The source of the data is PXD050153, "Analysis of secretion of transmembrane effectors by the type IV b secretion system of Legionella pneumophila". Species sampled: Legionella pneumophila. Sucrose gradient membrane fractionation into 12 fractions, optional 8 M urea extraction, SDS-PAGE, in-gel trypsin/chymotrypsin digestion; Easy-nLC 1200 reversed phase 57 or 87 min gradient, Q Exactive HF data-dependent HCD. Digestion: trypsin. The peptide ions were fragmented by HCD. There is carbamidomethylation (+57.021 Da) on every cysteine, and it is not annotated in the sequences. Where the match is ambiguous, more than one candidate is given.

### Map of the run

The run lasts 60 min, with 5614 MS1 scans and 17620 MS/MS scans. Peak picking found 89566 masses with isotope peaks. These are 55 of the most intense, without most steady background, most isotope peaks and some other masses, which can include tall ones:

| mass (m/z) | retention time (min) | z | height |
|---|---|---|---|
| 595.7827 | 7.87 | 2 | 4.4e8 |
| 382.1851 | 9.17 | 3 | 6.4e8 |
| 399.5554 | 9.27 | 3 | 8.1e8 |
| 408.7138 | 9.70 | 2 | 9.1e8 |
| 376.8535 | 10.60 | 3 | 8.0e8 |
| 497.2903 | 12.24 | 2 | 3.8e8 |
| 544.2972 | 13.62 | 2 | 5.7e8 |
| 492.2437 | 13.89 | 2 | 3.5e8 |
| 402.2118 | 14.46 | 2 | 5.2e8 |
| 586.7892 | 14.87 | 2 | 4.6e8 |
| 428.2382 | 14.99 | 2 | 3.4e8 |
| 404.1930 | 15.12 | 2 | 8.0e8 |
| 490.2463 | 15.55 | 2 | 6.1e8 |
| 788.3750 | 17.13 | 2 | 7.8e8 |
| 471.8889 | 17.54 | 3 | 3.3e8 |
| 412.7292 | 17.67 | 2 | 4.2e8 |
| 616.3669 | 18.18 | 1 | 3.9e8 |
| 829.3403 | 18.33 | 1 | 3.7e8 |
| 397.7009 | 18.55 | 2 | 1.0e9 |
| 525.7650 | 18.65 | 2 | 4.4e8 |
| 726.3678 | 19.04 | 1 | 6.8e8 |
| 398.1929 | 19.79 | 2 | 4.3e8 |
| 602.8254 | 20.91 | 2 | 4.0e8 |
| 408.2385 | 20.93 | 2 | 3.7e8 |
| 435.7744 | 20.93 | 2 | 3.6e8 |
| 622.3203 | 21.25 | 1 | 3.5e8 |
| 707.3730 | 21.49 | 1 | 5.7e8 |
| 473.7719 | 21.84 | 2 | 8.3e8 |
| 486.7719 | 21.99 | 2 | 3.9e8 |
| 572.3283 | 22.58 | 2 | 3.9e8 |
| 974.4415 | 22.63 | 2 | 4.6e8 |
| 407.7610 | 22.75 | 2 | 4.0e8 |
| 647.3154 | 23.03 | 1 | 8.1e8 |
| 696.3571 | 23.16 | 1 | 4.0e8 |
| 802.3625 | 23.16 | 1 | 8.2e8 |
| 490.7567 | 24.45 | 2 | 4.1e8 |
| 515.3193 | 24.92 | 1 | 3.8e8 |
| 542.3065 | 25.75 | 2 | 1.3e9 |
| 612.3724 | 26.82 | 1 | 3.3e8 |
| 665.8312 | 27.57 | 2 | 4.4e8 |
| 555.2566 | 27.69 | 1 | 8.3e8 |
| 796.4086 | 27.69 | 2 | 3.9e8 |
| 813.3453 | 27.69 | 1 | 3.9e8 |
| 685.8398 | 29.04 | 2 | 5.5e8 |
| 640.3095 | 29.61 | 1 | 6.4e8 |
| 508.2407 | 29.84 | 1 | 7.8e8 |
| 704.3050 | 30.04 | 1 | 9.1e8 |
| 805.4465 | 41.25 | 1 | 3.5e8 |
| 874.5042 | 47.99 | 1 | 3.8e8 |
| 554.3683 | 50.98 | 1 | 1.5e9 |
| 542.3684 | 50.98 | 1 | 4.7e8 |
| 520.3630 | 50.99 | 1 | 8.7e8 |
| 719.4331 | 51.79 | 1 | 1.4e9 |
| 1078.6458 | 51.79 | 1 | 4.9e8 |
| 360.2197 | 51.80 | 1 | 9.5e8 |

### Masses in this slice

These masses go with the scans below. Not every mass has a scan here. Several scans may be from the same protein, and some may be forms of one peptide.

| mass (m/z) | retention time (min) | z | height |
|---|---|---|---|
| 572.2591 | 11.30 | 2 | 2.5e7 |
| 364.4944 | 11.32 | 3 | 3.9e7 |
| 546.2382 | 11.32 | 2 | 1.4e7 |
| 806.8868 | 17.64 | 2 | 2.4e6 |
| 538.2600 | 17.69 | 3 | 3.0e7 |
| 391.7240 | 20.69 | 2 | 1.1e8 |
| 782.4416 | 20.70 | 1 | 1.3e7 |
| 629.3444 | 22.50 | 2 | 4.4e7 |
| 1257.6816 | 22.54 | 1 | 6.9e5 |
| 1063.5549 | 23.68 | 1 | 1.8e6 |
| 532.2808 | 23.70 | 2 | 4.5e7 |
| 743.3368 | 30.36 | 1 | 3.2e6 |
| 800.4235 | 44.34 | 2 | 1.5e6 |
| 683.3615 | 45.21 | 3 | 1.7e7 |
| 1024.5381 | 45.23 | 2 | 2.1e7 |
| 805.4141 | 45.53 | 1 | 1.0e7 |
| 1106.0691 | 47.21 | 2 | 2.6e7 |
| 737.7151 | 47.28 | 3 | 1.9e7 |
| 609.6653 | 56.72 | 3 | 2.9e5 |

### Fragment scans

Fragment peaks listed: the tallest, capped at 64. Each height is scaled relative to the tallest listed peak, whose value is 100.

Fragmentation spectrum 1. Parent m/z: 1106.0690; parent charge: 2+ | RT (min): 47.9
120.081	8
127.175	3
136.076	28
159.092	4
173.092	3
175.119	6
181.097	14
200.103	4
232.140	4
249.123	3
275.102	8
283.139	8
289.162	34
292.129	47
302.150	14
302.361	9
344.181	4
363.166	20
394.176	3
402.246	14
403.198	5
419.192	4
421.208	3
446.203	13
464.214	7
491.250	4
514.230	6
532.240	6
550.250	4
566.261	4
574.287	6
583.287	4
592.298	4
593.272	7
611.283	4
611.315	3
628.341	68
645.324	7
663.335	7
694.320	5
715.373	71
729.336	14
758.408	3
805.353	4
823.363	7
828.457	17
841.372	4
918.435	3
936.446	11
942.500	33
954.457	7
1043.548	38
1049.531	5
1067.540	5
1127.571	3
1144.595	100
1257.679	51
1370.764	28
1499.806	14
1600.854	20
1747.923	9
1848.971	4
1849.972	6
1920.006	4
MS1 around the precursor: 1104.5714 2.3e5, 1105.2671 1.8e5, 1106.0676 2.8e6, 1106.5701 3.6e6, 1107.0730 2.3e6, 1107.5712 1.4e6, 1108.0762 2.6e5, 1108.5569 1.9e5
Proposed sequence: YQATFTELITTNISPEIGGR (secure)
Protein: Transporter (JBJ86_07890, A0A128XDU8)
Fragment matches:
m/z 175.119: y1 +R
m/z 232.140: y2 +G
m/z 289.162: y3 +G
m/z 402.246: y4 +I
m/z 628.341: y6 +PE
m/z 715.373: y7 +S
m/z 828.457: y8 +I
m/z 942.500: y9 +N
m/z 1043.548: y10 +T
m/z 1144.595: y11 +T
m/z 1257.679: y12 +I
m/z 1370.764: y13 +L
m/z 1499.806: y14 +E
m/z 1600.854: y15 +T
m/z 1747.923: y16 +F
m/z 1848.971: y17 +T
m/z 1920.006: y18 +A
m/z 292.129: b2 +YQ
m/z 363.166: b3 +A
m/z 464.214: b4 +T
m/z 611.283: b5 +F
m/z 841.372: b7 +TE
m/z 954.457: b8 +L
m/z 1067.540: b9 +I
m/z 611.315: y6-NH3
m/z 1127.571: y11-NH3
m/z 275.102: b2-NH3
m/z 446.203: b4-H2O
m/z 593.272: b5-H2O
m/z 694.320: b6-H2O
m/z 823.363: b7-H2O
m/z 936.446: b8-H2O
m/z 1049.531: b9-H2O
m/z 583.287: a5
m/z 173.092: int(AT)
m/z 200.103: int(QA)
m/z 249.123: int(TF)
m/z 344.181: int(TEL)
m/z 421.208: int(ATFT)
m/z 491.250: int(FTEL)
m/z 120.081: imm(F)
m/z 136.076: imm(Y)
m/z 1849.972: y17 isotope

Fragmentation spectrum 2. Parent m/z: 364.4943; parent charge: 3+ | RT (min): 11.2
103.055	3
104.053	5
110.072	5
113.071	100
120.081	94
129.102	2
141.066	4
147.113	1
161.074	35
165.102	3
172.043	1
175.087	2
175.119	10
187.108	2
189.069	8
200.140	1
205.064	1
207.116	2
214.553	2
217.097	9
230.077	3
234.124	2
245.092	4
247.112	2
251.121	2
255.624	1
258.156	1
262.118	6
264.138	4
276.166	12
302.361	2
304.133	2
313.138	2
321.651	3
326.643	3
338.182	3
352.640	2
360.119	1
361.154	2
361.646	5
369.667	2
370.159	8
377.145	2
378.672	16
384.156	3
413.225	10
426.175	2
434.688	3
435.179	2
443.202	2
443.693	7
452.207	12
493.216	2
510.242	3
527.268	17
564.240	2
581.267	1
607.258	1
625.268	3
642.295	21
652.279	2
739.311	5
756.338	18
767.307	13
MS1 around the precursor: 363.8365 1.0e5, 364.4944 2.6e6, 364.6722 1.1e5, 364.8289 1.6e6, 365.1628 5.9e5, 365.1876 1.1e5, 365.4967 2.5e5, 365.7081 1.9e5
Proposed sequence: GMFNDNHTR (secure)
Protein: Transporter (JBJ86_07890, A0A128XDU8)
Fragment matches:
m/z 175.119: y1 +R
m/z 276.166: y2 +T
m/z 413.225: y3 +H
m/z 207.116: y3++
m/z 527.268: y4 +N
m/z 264.138: y4++
m/z 642.295: y5 +D
m/z 321.651: y5++
m/z 756.338: y6 +N
m/z 378.672: y6++
m/z 452.207: y7++ +F
m/z 189.069: b2 +GM
m/z 258.156: y2-H2O
m/z 510.242: y4-NH3
m/z 255.624: y4-NH3++
m/z 625.268: y5-NH3
m/z 313.138: y5-NH3++
m/z 739.311: y6-NH3
m/z 369.667: y6-H2O++
m/z 370.159: y6-NH3++
m/z 443.202: y7-H2O++
m/z 443.693: y7-NH3++
m/z 161.074: a2
m/z 230.077: int(ND)
m/z 234.124: int(FN-CO)
m/z 262.118: int(FN)
m/z 377.145: int(FND)
m/z 104.053: imm(M)
m/z 110.072: imm(H)
m/z 120.081: imm(F)

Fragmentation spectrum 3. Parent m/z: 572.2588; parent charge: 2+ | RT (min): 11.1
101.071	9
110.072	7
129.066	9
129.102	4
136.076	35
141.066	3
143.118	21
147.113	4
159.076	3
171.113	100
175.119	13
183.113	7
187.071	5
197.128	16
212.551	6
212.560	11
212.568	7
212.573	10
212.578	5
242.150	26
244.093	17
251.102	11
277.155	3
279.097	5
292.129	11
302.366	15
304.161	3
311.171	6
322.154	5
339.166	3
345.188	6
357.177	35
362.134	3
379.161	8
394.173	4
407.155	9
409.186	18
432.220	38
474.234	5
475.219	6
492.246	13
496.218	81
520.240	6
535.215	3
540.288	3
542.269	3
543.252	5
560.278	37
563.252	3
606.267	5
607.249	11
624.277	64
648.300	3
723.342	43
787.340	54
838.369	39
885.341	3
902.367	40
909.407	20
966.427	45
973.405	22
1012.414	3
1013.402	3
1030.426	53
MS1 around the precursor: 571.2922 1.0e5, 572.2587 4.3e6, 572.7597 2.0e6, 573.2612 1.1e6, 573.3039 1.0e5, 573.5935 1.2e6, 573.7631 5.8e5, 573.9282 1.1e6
Proposed sequence: LGAN(+0.98)YQSSM(+15.99)R (secure)
Protein: Transporter (JBJ86_07890, A0A128XDU8)
Fragment matches:
m/z 175.119: y1 +R
m/z 322.154: y2 +M(+15.99)
m/z 409.186: y3 +S
m/z 496.218: y4 +S
m/z 624.277: y5 +Q
m/z 787.340: y6 +Y
m/z 394.173: y6++
m/z 902.367: y7 +N(+0.98)
m/z 973.405: y8 +A
m/z 1030.426: y9 +G
m/z 171.113: b2 +LG
m/z 242.150: b3 +A
m/z 357.177: b4 +N(+0.98)
m/z 520.240: b5 +Y
m/z 648.300: b6 +Q
m/z 345.188: y3-CH4SO
m/z 432.220: y4-CH4SO
m/z 560.278: y5-CH4SO
m/z 606.267: y5-H2O
m/z 607.249: y5-NH3
m/z 723.342: y6-CH4SO
m/z 838.369: y7-CH4SO
m/z 885.341: y7-NH3
m/z 909.407: y8-CH4SO
m/z 966.427: y9-CH4SO
m/z 1012.414: y9-H2O
m/z 1013.402: y9-NH3
m/z 339.166: b4-H2O
m/z 143.118: a2
m/z 492.246: a5
m/z 563.252: precursor-H2O++
m/z 129.066: int(GA)
m/z 159.076: int(AN(+0.98)-CO)
m/z 187.071: int(AN(+0.98))
m/z 244.093: int(GAN(+0.98))
m/z 251.102: int(N(+0.98)Y-CO)
m/z 279.097: int(N(+0.98)Y)
m/z 292.129: int(YQ)
m/z 379.161: int(YQS)
m/z 407.155: int(N(+0.98)YQ)
m/z 101.071: imm(Q)
m/z 136.076: imm(Y)

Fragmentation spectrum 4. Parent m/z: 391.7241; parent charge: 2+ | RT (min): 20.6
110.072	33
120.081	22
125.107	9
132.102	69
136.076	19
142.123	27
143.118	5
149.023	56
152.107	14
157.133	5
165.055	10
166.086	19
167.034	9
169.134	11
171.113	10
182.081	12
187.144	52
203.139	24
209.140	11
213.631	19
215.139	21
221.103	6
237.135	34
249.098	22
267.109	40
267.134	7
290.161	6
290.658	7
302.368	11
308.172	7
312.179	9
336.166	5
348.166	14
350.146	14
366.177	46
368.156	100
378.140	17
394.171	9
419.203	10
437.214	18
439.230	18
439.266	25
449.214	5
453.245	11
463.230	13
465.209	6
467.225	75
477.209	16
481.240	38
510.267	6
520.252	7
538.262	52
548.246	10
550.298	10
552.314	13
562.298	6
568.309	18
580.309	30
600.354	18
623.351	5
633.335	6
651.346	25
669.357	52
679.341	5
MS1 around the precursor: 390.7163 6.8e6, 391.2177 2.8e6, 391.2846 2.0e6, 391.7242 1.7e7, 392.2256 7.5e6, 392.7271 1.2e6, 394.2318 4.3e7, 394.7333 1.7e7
Proposed sequence: LTEHVAL (secure)
Protein: Transporter (JBJ86_07890, A0A128XDU8)
Fragment matches:
m/z 132.102: y1 +L
m/z 203.139: y2 +A
m/z 439.266: y4 +HV
m/z 568.309: y5 +E
m/z 669.357: y6 +T
m/z 215.139: b2 +LT
m/z 481.240: b4 +EH
m/z 580.309: b5 +V
m/z 290.658: b5++
m/z 651.346: b6 +A
m/z 550.298: y5-H2O
m/z 463.230: b4-H2O
m/z 562.298: b5-H2O
m/z 633.335: b6-H2O
m/z 187.144: a2
m/z 453.245: a4
m/z 552.314: a5
m/z 623.351: a6
m/z 308.172: int(HVA)
m/z 348.166: int(EHV-H2O)
m/z 350.146: int(TEH-H2O)
m/z 366.177: int(EHV)
m/z 368.156: int(TEH)
m/z 437.214: int(EHVA)
m/z 467.225: int(TEHV)
m/z 110.072: imm(H)

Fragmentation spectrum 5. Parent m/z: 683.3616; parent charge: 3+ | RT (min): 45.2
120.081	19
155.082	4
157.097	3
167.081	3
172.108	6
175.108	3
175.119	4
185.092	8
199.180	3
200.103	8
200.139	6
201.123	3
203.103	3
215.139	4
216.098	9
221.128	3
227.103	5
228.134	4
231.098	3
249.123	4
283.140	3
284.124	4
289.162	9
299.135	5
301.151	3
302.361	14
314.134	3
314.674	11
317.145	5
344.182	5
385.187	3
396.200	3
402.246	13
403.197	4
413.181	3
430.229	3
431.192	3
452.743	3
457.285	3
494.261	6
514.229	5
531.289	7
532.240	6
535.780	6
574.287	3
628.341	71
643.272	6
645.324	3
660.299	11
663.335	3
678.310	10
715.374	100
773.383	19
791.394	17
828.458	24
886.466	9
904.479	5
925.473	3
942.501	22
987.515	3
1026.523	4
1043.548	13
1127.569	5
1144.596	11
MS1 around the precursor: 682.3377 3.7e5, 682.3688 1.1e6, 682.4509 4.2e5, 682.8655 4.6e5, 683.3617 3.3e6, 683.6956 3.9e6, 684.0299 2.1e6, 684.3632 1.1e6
Compared with scan 1, this peptide measures about 163.06 Da lighter. The peaks in common include scan 1's y3, y4, y6, y7, y8, y9, y10 and y11. Shifted by that mass: scan 1's b3 to 200.103 (b2 here), b4 to 301.151 (b3 here), b7 to 678.310 (b6 here), b8 to 791.394 (b7 here), b9 to 904.479 (b8 here).
Proposed sequence: QATFTELITTNISPEIGGR (secure)
Protein: Transporter (JBJ86_07890, A0A128XDU8)
Fragment matches:
m/z 175.119: y1 +R
m/z 289.162: y3 +GG
m/z 402.246: y4 +I
m/z 531.289: y5 +E
m/z 628.341: y6 +P
m/z 314.674: y6++
m/z 715.374: y7 +S
m/z 828.458: y8 +I
m/z 942.501: y9 +N
m/z 1043.548: y10 +T
m/z 1144.596: y11 +T
m/z 200.103: b2 +QA
m/z 301.151: b3 +T
m/z 678.310: b6 +FTE
m/z 791.394: b7 +L
m/z 904.479: b8 +I
m/z 925.473: y9-NH3
m/z 1026.523: y10-NH3
m/z 1127.569: y11-NH3
m/z 283.140: b3-H2O
m/z 284.124: b3-NH3
m/z 431.192: b4-NH3
m/z 532.240: b5-NH3
m/z 660.299: b6-H2O
m/z 773.383: b7-H2O
m/z 886.466: b8-H2O
m/z 987.515: b9-H2O
m/z 172.108: a2
m/z 157.097: int(SP-CO)
m/z 167.081: int(SP-H2O)
m/z 175.108: int(TT-CO)
m/z 185.092: int(SP)
m/z 200.139: int(NI-CO)
m/z 201.123: int(IS)
m/z 203.103: int(TT)
m/z 215.139: int(IT)
m/z 216.098: int(TN)
m/z 221.128: int(TF-CO)
m/z 227.103: int(PE)
m/z 228.134: int(NI)
m/z 231.098: int(TE)
m/z 249.123: int(TF)
m/z 299.135: int(TTN-H2O)
m/z 314.134: int(SPE)
m/z 317.145: int(TTN)
m/z 344.182: int(TEL)
m/z 430.229: int(ITTN)
m/z 120.081: imm(F)

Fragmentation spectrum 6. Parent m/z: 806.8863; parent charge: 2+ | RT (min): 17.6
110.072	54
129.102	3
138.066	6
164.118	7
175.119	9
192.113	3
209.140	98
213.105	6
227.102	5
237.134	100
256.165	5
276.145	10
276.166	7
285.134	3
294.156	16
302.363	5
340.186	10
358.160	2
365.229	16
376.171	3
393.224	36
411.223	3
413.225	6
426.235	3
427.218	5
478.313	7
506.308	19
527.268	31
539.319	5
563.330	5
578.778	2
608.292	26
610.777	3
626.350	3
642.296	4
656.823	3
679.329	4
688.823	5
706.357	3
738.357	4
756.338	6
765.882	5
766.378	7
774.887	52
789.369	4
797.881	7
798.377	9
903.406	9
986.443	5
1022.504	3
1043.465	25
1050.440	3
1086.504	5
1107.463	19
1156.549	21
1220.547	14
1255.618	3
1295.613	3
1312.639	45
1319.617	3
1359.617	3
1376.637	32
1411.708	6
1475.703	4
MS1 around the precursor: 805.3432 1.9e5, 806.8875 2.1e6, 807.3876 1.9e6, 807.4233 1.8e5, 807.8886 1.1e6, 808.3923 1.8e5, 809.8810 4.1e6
Against scan 2, this peptide measures about 521.30 Da heavier. Shared peaks include scan 2's y1, y2, y3, y4, y5 and y6.
Proposed sequence: HVGVLGM(+15.99)FNDNHTR (secure)
Protein: Transporter (JBJ86_07890, A0A128XDU8)
Fragment matches:
m/z 175.119: y1 +R
m/z 276.166: y2 +T
m/z 413.225: y3 +H
m/z 527.268: y4 +N
m/z 642.296: y5 +D
m/z 756.338: y6 +N
m/z 903.406: y7 +F
m/z 1050.440: y8 +M(+15.99)
m/z 1107.463: y9 +G
m/z 1220.547: y10 +L
m/z 610.777: y10++
m/z 1319.617: y11 +V
m/z 1376.637: y12 +G
m/z 688.823: y12++
m/z 1475.703: y13 +V
m/z 738.357: y13++
m/z 237.134: b2 +HV
m/z 294.156: b3 +G
m/z 393.224: b4 +V
m/z 506.308: b5 +L
m/z 563.330: b6 +G
m/z 1086.504: b10
m/z 986.443: y8-CH4SO
m/z 1043.465: y9-CH4SO
m/z 1156.549: y10-CH4SO
m/z 578.778: y10-CH4SO++
m/z 1255.618: y11-CH4SO
m/z 1312.639: y12-CH4SO
m/z 1359.617: y12-NH3
m/z 656.823: y12-CH4SO++
m/z 1411.708: y13-CH4SO
m/z 706.357: y13-CH4SO++
m/z 276.145: b3-H2O
m/z 1022.504: b10-CH4SO
m/z 209.140: a2
m/z 365.229: a4
m/z 478.313: a5
m/z 774.887: precursor-CH4SO++
m/z 797.881: precursor-H2O++
m/z 798.377: precursor-NH3++
m/z 256.165: int(VGV)
m/z 110.072: imm(H)

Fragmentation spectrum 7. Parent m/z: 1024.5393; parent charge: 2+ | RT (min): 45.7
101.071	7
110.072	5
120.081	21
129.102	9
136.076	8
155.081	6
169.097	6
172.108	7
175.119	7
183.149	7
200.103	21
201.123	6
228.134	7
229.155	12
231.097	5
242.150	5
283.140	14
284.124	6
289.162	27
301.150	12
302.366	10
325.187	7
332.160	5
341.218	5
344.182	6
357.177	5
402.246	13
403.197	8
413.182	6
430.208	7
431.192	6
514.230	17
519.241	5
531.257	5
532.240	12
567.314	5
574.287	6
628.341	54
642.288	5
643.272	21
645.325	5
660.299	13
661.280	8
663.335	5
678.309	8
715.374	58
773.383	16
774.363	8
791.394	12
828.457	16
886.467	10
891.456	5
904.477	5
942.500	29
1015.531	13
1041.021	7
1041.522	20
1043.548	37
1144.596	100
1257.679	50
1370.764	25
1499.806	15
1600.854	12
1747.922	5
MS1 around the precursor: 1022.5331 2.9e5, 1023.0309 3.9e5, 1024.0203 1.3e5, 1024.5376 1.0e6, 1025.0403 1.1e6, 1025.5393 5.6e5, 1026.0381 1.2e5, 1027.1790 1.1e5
Same neutral mass as scan 5, at another charge. The peaks in common include scan 5's y3, y4, y6, y7, y8, y9, y10 and y11.
Proposed sequence: QATFTELITTNISPEIGGR (secure)
Protein: Transporter (JBJ86_07890, A0A128XDU8)
Fragment matches:
m/z 175.119: y1 +R
m/z 289.162: y3 +GG
m/z 402.246: y4 +I
m/z 628.341: y6 +PE
m/z 715.374: y7 +S
m/z 828.457: y8 +I
m/z 942.500: y9 +N
m/z 1043.548: y10 +T
m/z 1144.596: y11 +T
m/z 1257.679: y12 +I
m/z 1370.764: y13 +L
m/z 1499.806: y14 +E
m/z 1600.854: y15 +T
m/z 1747.922: y16 +F
m/z 200.103: b2 +QA
m/z 301.150: b3 +T
m/z 678.309: b6 +FTE
m/z 791.394: b7 +L
m/z 904.477: b8 +I
m/z 283.140: b3-H2O
m/z 284.124: b3-NH3
m/z 430.208: b4-H2O
m/z 431.192: b4-NH3
m/z 531.257: b5-H2O
m/z 532.240: b5-NH3
m/z 660.299: b6-H2O
m/z 661.280: b6-NH3
m/z 773.383: b7-H2O
m/z 774.363: b7-NH3
m/z 886.467: b8-H2O
m/z 101.071: a1
m/z 172.108: a2
m/z 1015.531: precursor-H2O++
m/z 201.123: int(IS)
m/z 228.134: int(NI)
m/z 231.097: int(TE)
m/z 344.182: int(TEL)
m/z 357.177: int(EIGG)
m/z 120.081: imm(F)

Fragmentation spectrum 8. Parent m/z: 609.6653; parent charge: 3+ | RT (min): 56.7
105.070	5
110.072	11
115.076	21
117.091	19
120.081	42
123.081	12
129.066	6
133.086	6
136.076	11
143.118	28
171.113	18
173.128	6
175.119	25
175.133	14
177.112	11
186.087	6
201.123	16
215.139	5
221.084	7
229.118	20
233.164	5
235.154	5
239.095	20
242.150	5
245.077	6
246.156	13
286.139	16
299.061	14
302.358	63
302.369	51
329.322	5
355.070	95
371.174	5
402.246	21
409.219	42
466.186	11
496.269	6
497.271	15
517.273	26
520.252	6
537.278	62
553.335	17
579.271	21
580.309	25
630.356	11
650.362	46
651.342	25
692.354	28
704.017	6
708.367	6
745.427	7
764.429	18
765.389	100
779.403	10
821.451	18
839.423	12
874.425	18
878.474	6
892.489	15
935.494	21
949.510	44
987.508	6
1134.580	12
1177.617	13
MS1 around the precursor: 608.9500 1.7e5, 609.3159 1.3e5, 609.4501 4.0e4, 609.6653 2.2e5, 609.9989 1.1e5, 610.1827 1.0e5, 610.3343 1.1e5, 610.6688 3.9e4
Compared with scan 4, the neutral mass is about 1044.54 Da heavier. Recurring here: that scan's b2, b5 and b6.
Proposed sequence: LTEHVALGAGLDLQYAR (secure)
Protein: Transporter (JBJ86_07890, A0A128XDU8)
Fragment matches:
m/z 175.119: y1 +R
m/z 246.156: y2 +A
m/z 409.219: y3 +Y
m/z 537.278: y4 +Q
m/z 650.362: y5 +L
m/z 765.389: y6 +D
m/z 878.474: y7 +L
m/z 935.494: y8 +G
m/z 215.139: b2 +LT
m/z 580.309: b5 +EHV
m/z 651.342: b6 +A
m/z 764.429: b7 +L
m/z 821.451: b8 +G
m/z 892.489: b9 +A
m/z 949.510: b10 +G
m/z 1177.617: b12 +LD
m/z 520.252: y4-NH3
m/z 186.087: int(GAG)
m/z 242.150: int(ALG)
m/z 286.139: int(GLD)
m/z 110.072: imm(H)
m/z 136.076: imm(Y)

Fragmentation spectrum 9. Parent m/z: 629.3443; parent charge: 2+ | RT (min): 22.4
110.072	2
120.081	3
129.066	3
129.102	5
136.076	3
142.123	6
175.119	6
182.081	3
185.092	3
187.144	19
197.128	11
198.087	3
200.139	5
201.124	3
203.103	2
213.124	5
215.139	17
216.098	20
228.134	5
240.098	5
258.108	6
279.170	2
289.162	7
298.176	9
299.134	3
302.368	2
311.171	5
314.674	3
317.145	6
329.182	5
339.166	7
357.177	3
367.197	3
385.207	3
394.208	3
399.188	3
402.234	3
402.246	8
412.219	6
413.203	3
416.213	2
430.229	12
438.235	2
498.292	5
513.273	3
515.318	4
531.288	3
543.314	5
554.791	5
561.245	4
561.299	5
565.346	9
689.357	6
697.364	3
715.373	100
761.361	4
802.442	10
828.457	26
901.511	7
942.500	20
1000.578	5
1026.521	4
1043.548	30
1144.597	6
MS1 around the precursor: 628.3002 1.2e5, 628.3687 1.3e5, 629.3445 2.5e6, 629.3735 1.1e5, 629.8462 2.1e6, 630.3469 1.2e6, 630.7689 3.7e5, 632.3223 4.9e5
Relative to scan 5, the neutral mass is about 790.39 Da lighter. Shared peaks include that scan's y4, y5, y6++, y7, y8, y9, y10 and y11.
Proposed sequence: ITTNISPEIGGR (secure)
Protein: Transporter (JBJ86_07890, A0A128XDU8)
Fragment matches:
m/z 175.119: y1 +R
m/z 289.162: y3 +GG
m/z 402.246: y4 +I
m/z 531.288: y5 +E
m/z 314.674: y6++ +P
m/z 715.373: y7 +S
m/z 828.457: y8 +I
m/z 942.500: y9 +N
m/z 1043.548: y10 +T
m/z 1144.597: y11 +T
m/z 215.139: b2 +IT
m/z 430.229: b4 +TN
m/z 543.314: b5 +I
m/z 513.273: y5-H2O
m/z 697.364: y7-H2O
m/z 1026.521: y10-NH3
m/z 197.128: b2-H2O
m/z 298.176: b3-H2O
m/z 412.219: b4-H2O
m/z 413.203: b4-NH3
m/z 187.144: a2
m/z 402.234: a4
m/z 515.318: a5
m/z 185.092: int(SP)
m/z 198.087: int(TN-H2O)
m/z 200.139: int(NI-CO)
m/z 201.124: int(IS)
m/z 203.103: int(TT)
m/z 216.098: int(TN)
m/z 228.134: int(NI)
m/z 299.134: int(TTN-H2O)
m/z 311.171: int(TNI-H2O)
m/z 317.145: int(TTN)
m/z 329.182: int(TNI)
m/z 357.177: int(EIGG)
m/z 416.213: int(TNIS)

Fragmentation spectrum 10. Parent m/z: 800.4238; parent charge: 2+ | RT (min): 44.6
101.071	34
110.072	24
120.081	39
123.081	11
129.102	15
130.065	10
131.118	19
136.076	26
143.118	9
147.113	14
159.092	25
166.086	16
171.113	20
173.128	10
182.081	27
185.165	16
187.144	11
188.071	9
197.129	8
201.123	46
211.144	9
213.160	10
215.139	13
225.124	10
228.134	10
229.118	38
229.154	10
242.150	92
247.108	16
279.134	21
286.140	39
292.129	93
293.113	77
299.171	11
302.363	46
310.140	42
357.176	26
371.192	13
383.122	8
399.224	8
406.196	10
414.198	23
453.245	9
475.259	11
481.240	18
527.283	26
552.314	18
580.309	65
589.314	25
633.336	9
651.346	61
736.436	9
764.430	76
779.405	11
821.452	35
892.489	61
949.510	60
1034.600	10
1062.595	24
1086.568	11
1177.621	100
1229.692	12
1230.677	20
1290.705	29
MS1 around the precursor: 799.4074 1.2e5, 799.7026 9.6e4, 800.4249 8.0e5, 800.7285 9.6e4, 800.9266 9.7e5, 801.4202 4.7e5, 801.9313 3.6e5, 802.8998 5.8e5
Relative to scan 8, the neutral mass is about 227.14 Da lighter. Shared peaks include that scan's b2, b5, b6, b7, b8, b9, b10 and b12. Moved by the same mass: scan 8's y3 to 182.081 (y1 here), y4 to 310.140 (y2 here).
Proposed sequence: LTEHVALGAGLDLQY (secure)
Protein: Transporter (JBJ86_07890, A0A128XDU8)
Fragment matches:
m/z 182.081: y1 +Y
m/z 310.140: y2 +Q
m/z 215.139: b2 +LT
m/z 481.240: b4 +EH
m/z 580.309: b5 +V
m/z 651.346: b6 +A
m/z 764.430: b7 +L
m/z 821.452: b8 +G
m/z 892.489: b9 +A
m/z 949.510: b10 +G
m/z 475.259: b10++
m/z 1062.595: b11 +L
m/z 1177.621: b12 +D
m/z 589.314: b12++
m/z 1290.705: b13 +L
m/z 292.129: y2-H2O
m/z 293.113: y2-NH3
m/z 406.196: y3-NH3
m/z 197.129: b2-H2O
m/z 633.336: b6-H2O
m/z 187.144: a2
m/z 453.245: a4
m/z 552.314: a5
m/z 736.436: a7
m/z 1034.600: a11
m/z 143.118: int(VA-CO)
m/z 171.113: int(VA)
m/z 201.123: int(LD-CO)
m/z 229.118: int(LD)
m/z 242.150: int(LQ)
m/z 286.140: int(GLD)
m/z 299.171: int(LGAG)
m/z 357.176: int(DLQ)
m/z 399.224: int(GLDL)
m/z 101.071: imm(Q)
m/z 110.072: imm(H)
m/z 136.076: imm(Y)

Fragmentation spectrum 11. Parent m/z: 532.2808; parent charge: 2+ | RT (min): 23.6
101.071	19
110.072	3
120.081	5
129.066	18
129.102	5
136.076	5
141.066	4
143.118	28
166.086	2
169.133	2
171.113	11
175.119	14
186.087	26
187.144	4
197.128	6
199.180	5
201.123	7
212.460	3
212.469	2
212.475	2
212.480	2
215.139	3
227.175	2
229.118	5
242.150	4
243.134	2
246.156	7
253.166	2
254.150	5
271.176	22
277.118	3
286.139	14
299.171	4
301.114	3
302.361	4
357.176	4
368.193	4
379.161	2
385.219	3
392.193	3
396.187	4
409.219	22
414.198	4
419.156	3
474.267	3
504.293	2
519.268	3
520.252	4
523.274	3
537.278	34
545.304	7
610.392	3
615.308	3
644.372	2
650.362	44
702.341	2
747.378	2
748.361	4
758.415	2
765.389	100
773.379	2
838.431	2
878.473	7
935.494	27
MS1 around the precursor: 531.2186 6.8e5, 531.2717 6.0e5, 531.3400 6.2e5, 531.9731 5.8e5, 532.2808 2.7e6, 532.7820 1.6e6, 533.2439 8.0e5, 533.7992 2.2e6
Compared with scan 8, this peptide measures about 763.43 Da lighter. Shared peaks include that scan's y1, y2, y3, y4, y5, y6, y7 and y8. Moved by the same mass: scan 8's b9 to 129.066 (b2 here), b10 to 186.087 (b3 here), b12 to 414.198 (b5 here).
Proposed sequence: GAGLDLQYAR (secure)
Protein: Transporter (JBJ86_07890, A0A128XDU8)
Fragment matches:
m/z 175.119: y1 +R
m/z 246.156: y2 +A
m/z 409.219: y3 +Y
m/z 537.278: y4 +Q
m/z 650.362: y5 +L
m/z 765.389: y6 +D
m/z 878.473: y7 +L
m/z 935.494: y8 +G
m/z 129.066: b2 +GA
m/z 186.087: b3 +G
m/z 299.171: b4 +L
m/z 414.198: b5 +D
m/z 392.193: y3-NH3
m/z 519.268: y4-H2O
m/z 520.252: y4-NH3
m/z 747.378: y6-H2O
m/z 748.361: y6-NH3
m/z 396.187: b5-H2O
m/z 101.071: a2
m/z 271.176: a4
m/z 523.274: precursor-H2O++
m/z 143.118: int(GL-CO)
m/z 171.113: int(GL)
m/z 201.123: int(LD-CO)
m/z 229.118: int(LD)
m/z 242.150: int(LQ)
m/z 286.139: int(GLD)
m/z 357.176: int(DLQ)
m/z 136.076: imm(Y)

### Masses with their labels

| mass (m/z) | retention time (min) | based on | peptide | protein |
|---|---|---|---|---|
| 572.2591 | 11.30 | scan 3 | LGAN(+0.98)YQSSM(+15.99)R | Transporter (A0A128XDU8) |
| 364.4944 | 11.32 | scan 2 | GMFNDNHTR | Transporter (A0A128XDU8) |
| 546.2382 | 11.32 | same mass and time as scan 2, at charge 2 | GMFNDNHTR | Transporter (A0A128XDU8) |
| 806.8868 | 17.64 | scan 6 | HVGVLGM(+15.99)FNDNHTR | Transporter (A0A128XDU8) |
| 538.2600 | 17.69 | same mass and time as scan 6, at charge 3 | HVGVLGM(+15.99)FNDNHTR | Transporter (A0A128XDU8) |
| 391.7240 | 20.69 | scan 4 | LTEHVAL | Transporter (A0A128XDU8) |
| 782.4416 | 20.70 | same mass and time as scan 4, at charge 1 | LTEHVAL | Transporter (A0A128XDU8) |
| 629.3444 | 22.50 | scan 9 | ITTNISPEIGGR | Transporter (A0A128XDU8) |
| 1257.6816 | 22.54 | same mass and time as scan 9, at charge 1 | ITTNISPEIGGR | Transporter (A0A128XDU8) |
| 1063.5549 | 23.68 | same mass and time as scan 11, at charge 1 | GAGLDLQYAR | Transporter (A0A128XDU8) |
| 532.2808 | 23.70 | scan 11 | GAGLDLQYAR | Transporter (A0A128XDU8) |
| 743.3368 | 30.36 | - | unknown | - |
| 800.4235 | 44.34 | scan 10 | LTEHVALGAGLDLQY | Transporter (A0A128XDU8) |
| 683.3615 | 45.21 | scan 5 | QATFTELITTNISPEIGGR | Transporter (A0A128XDU8) |
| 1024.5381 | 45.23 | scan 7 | QATFTELITTNISPEIGGR | Transporter (A0A128XDU8) |
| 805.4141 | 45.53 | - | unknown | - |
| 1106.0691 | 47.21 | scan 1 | YQATFTELITTNISPEIGGR | Transporter (A0A128XDU8) |
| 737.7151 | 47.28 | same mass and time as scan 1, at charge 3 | YQATFTELITTNISPEIGGR | Transporter (A0A128XDU8) |
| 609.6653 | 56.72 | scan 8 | LTEHVALGAGLDLQYAR | Transporter (A0A128XDU8) |

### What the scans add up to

- Scans 1, 2, 3, 4, 5, 6, 7, 8, 9, 10 and 11: 10 peptides of Transporter (JBJ86_07890, A0A128XDU8). These scans cover residues 169-205 and 245-268 of its 492 residues.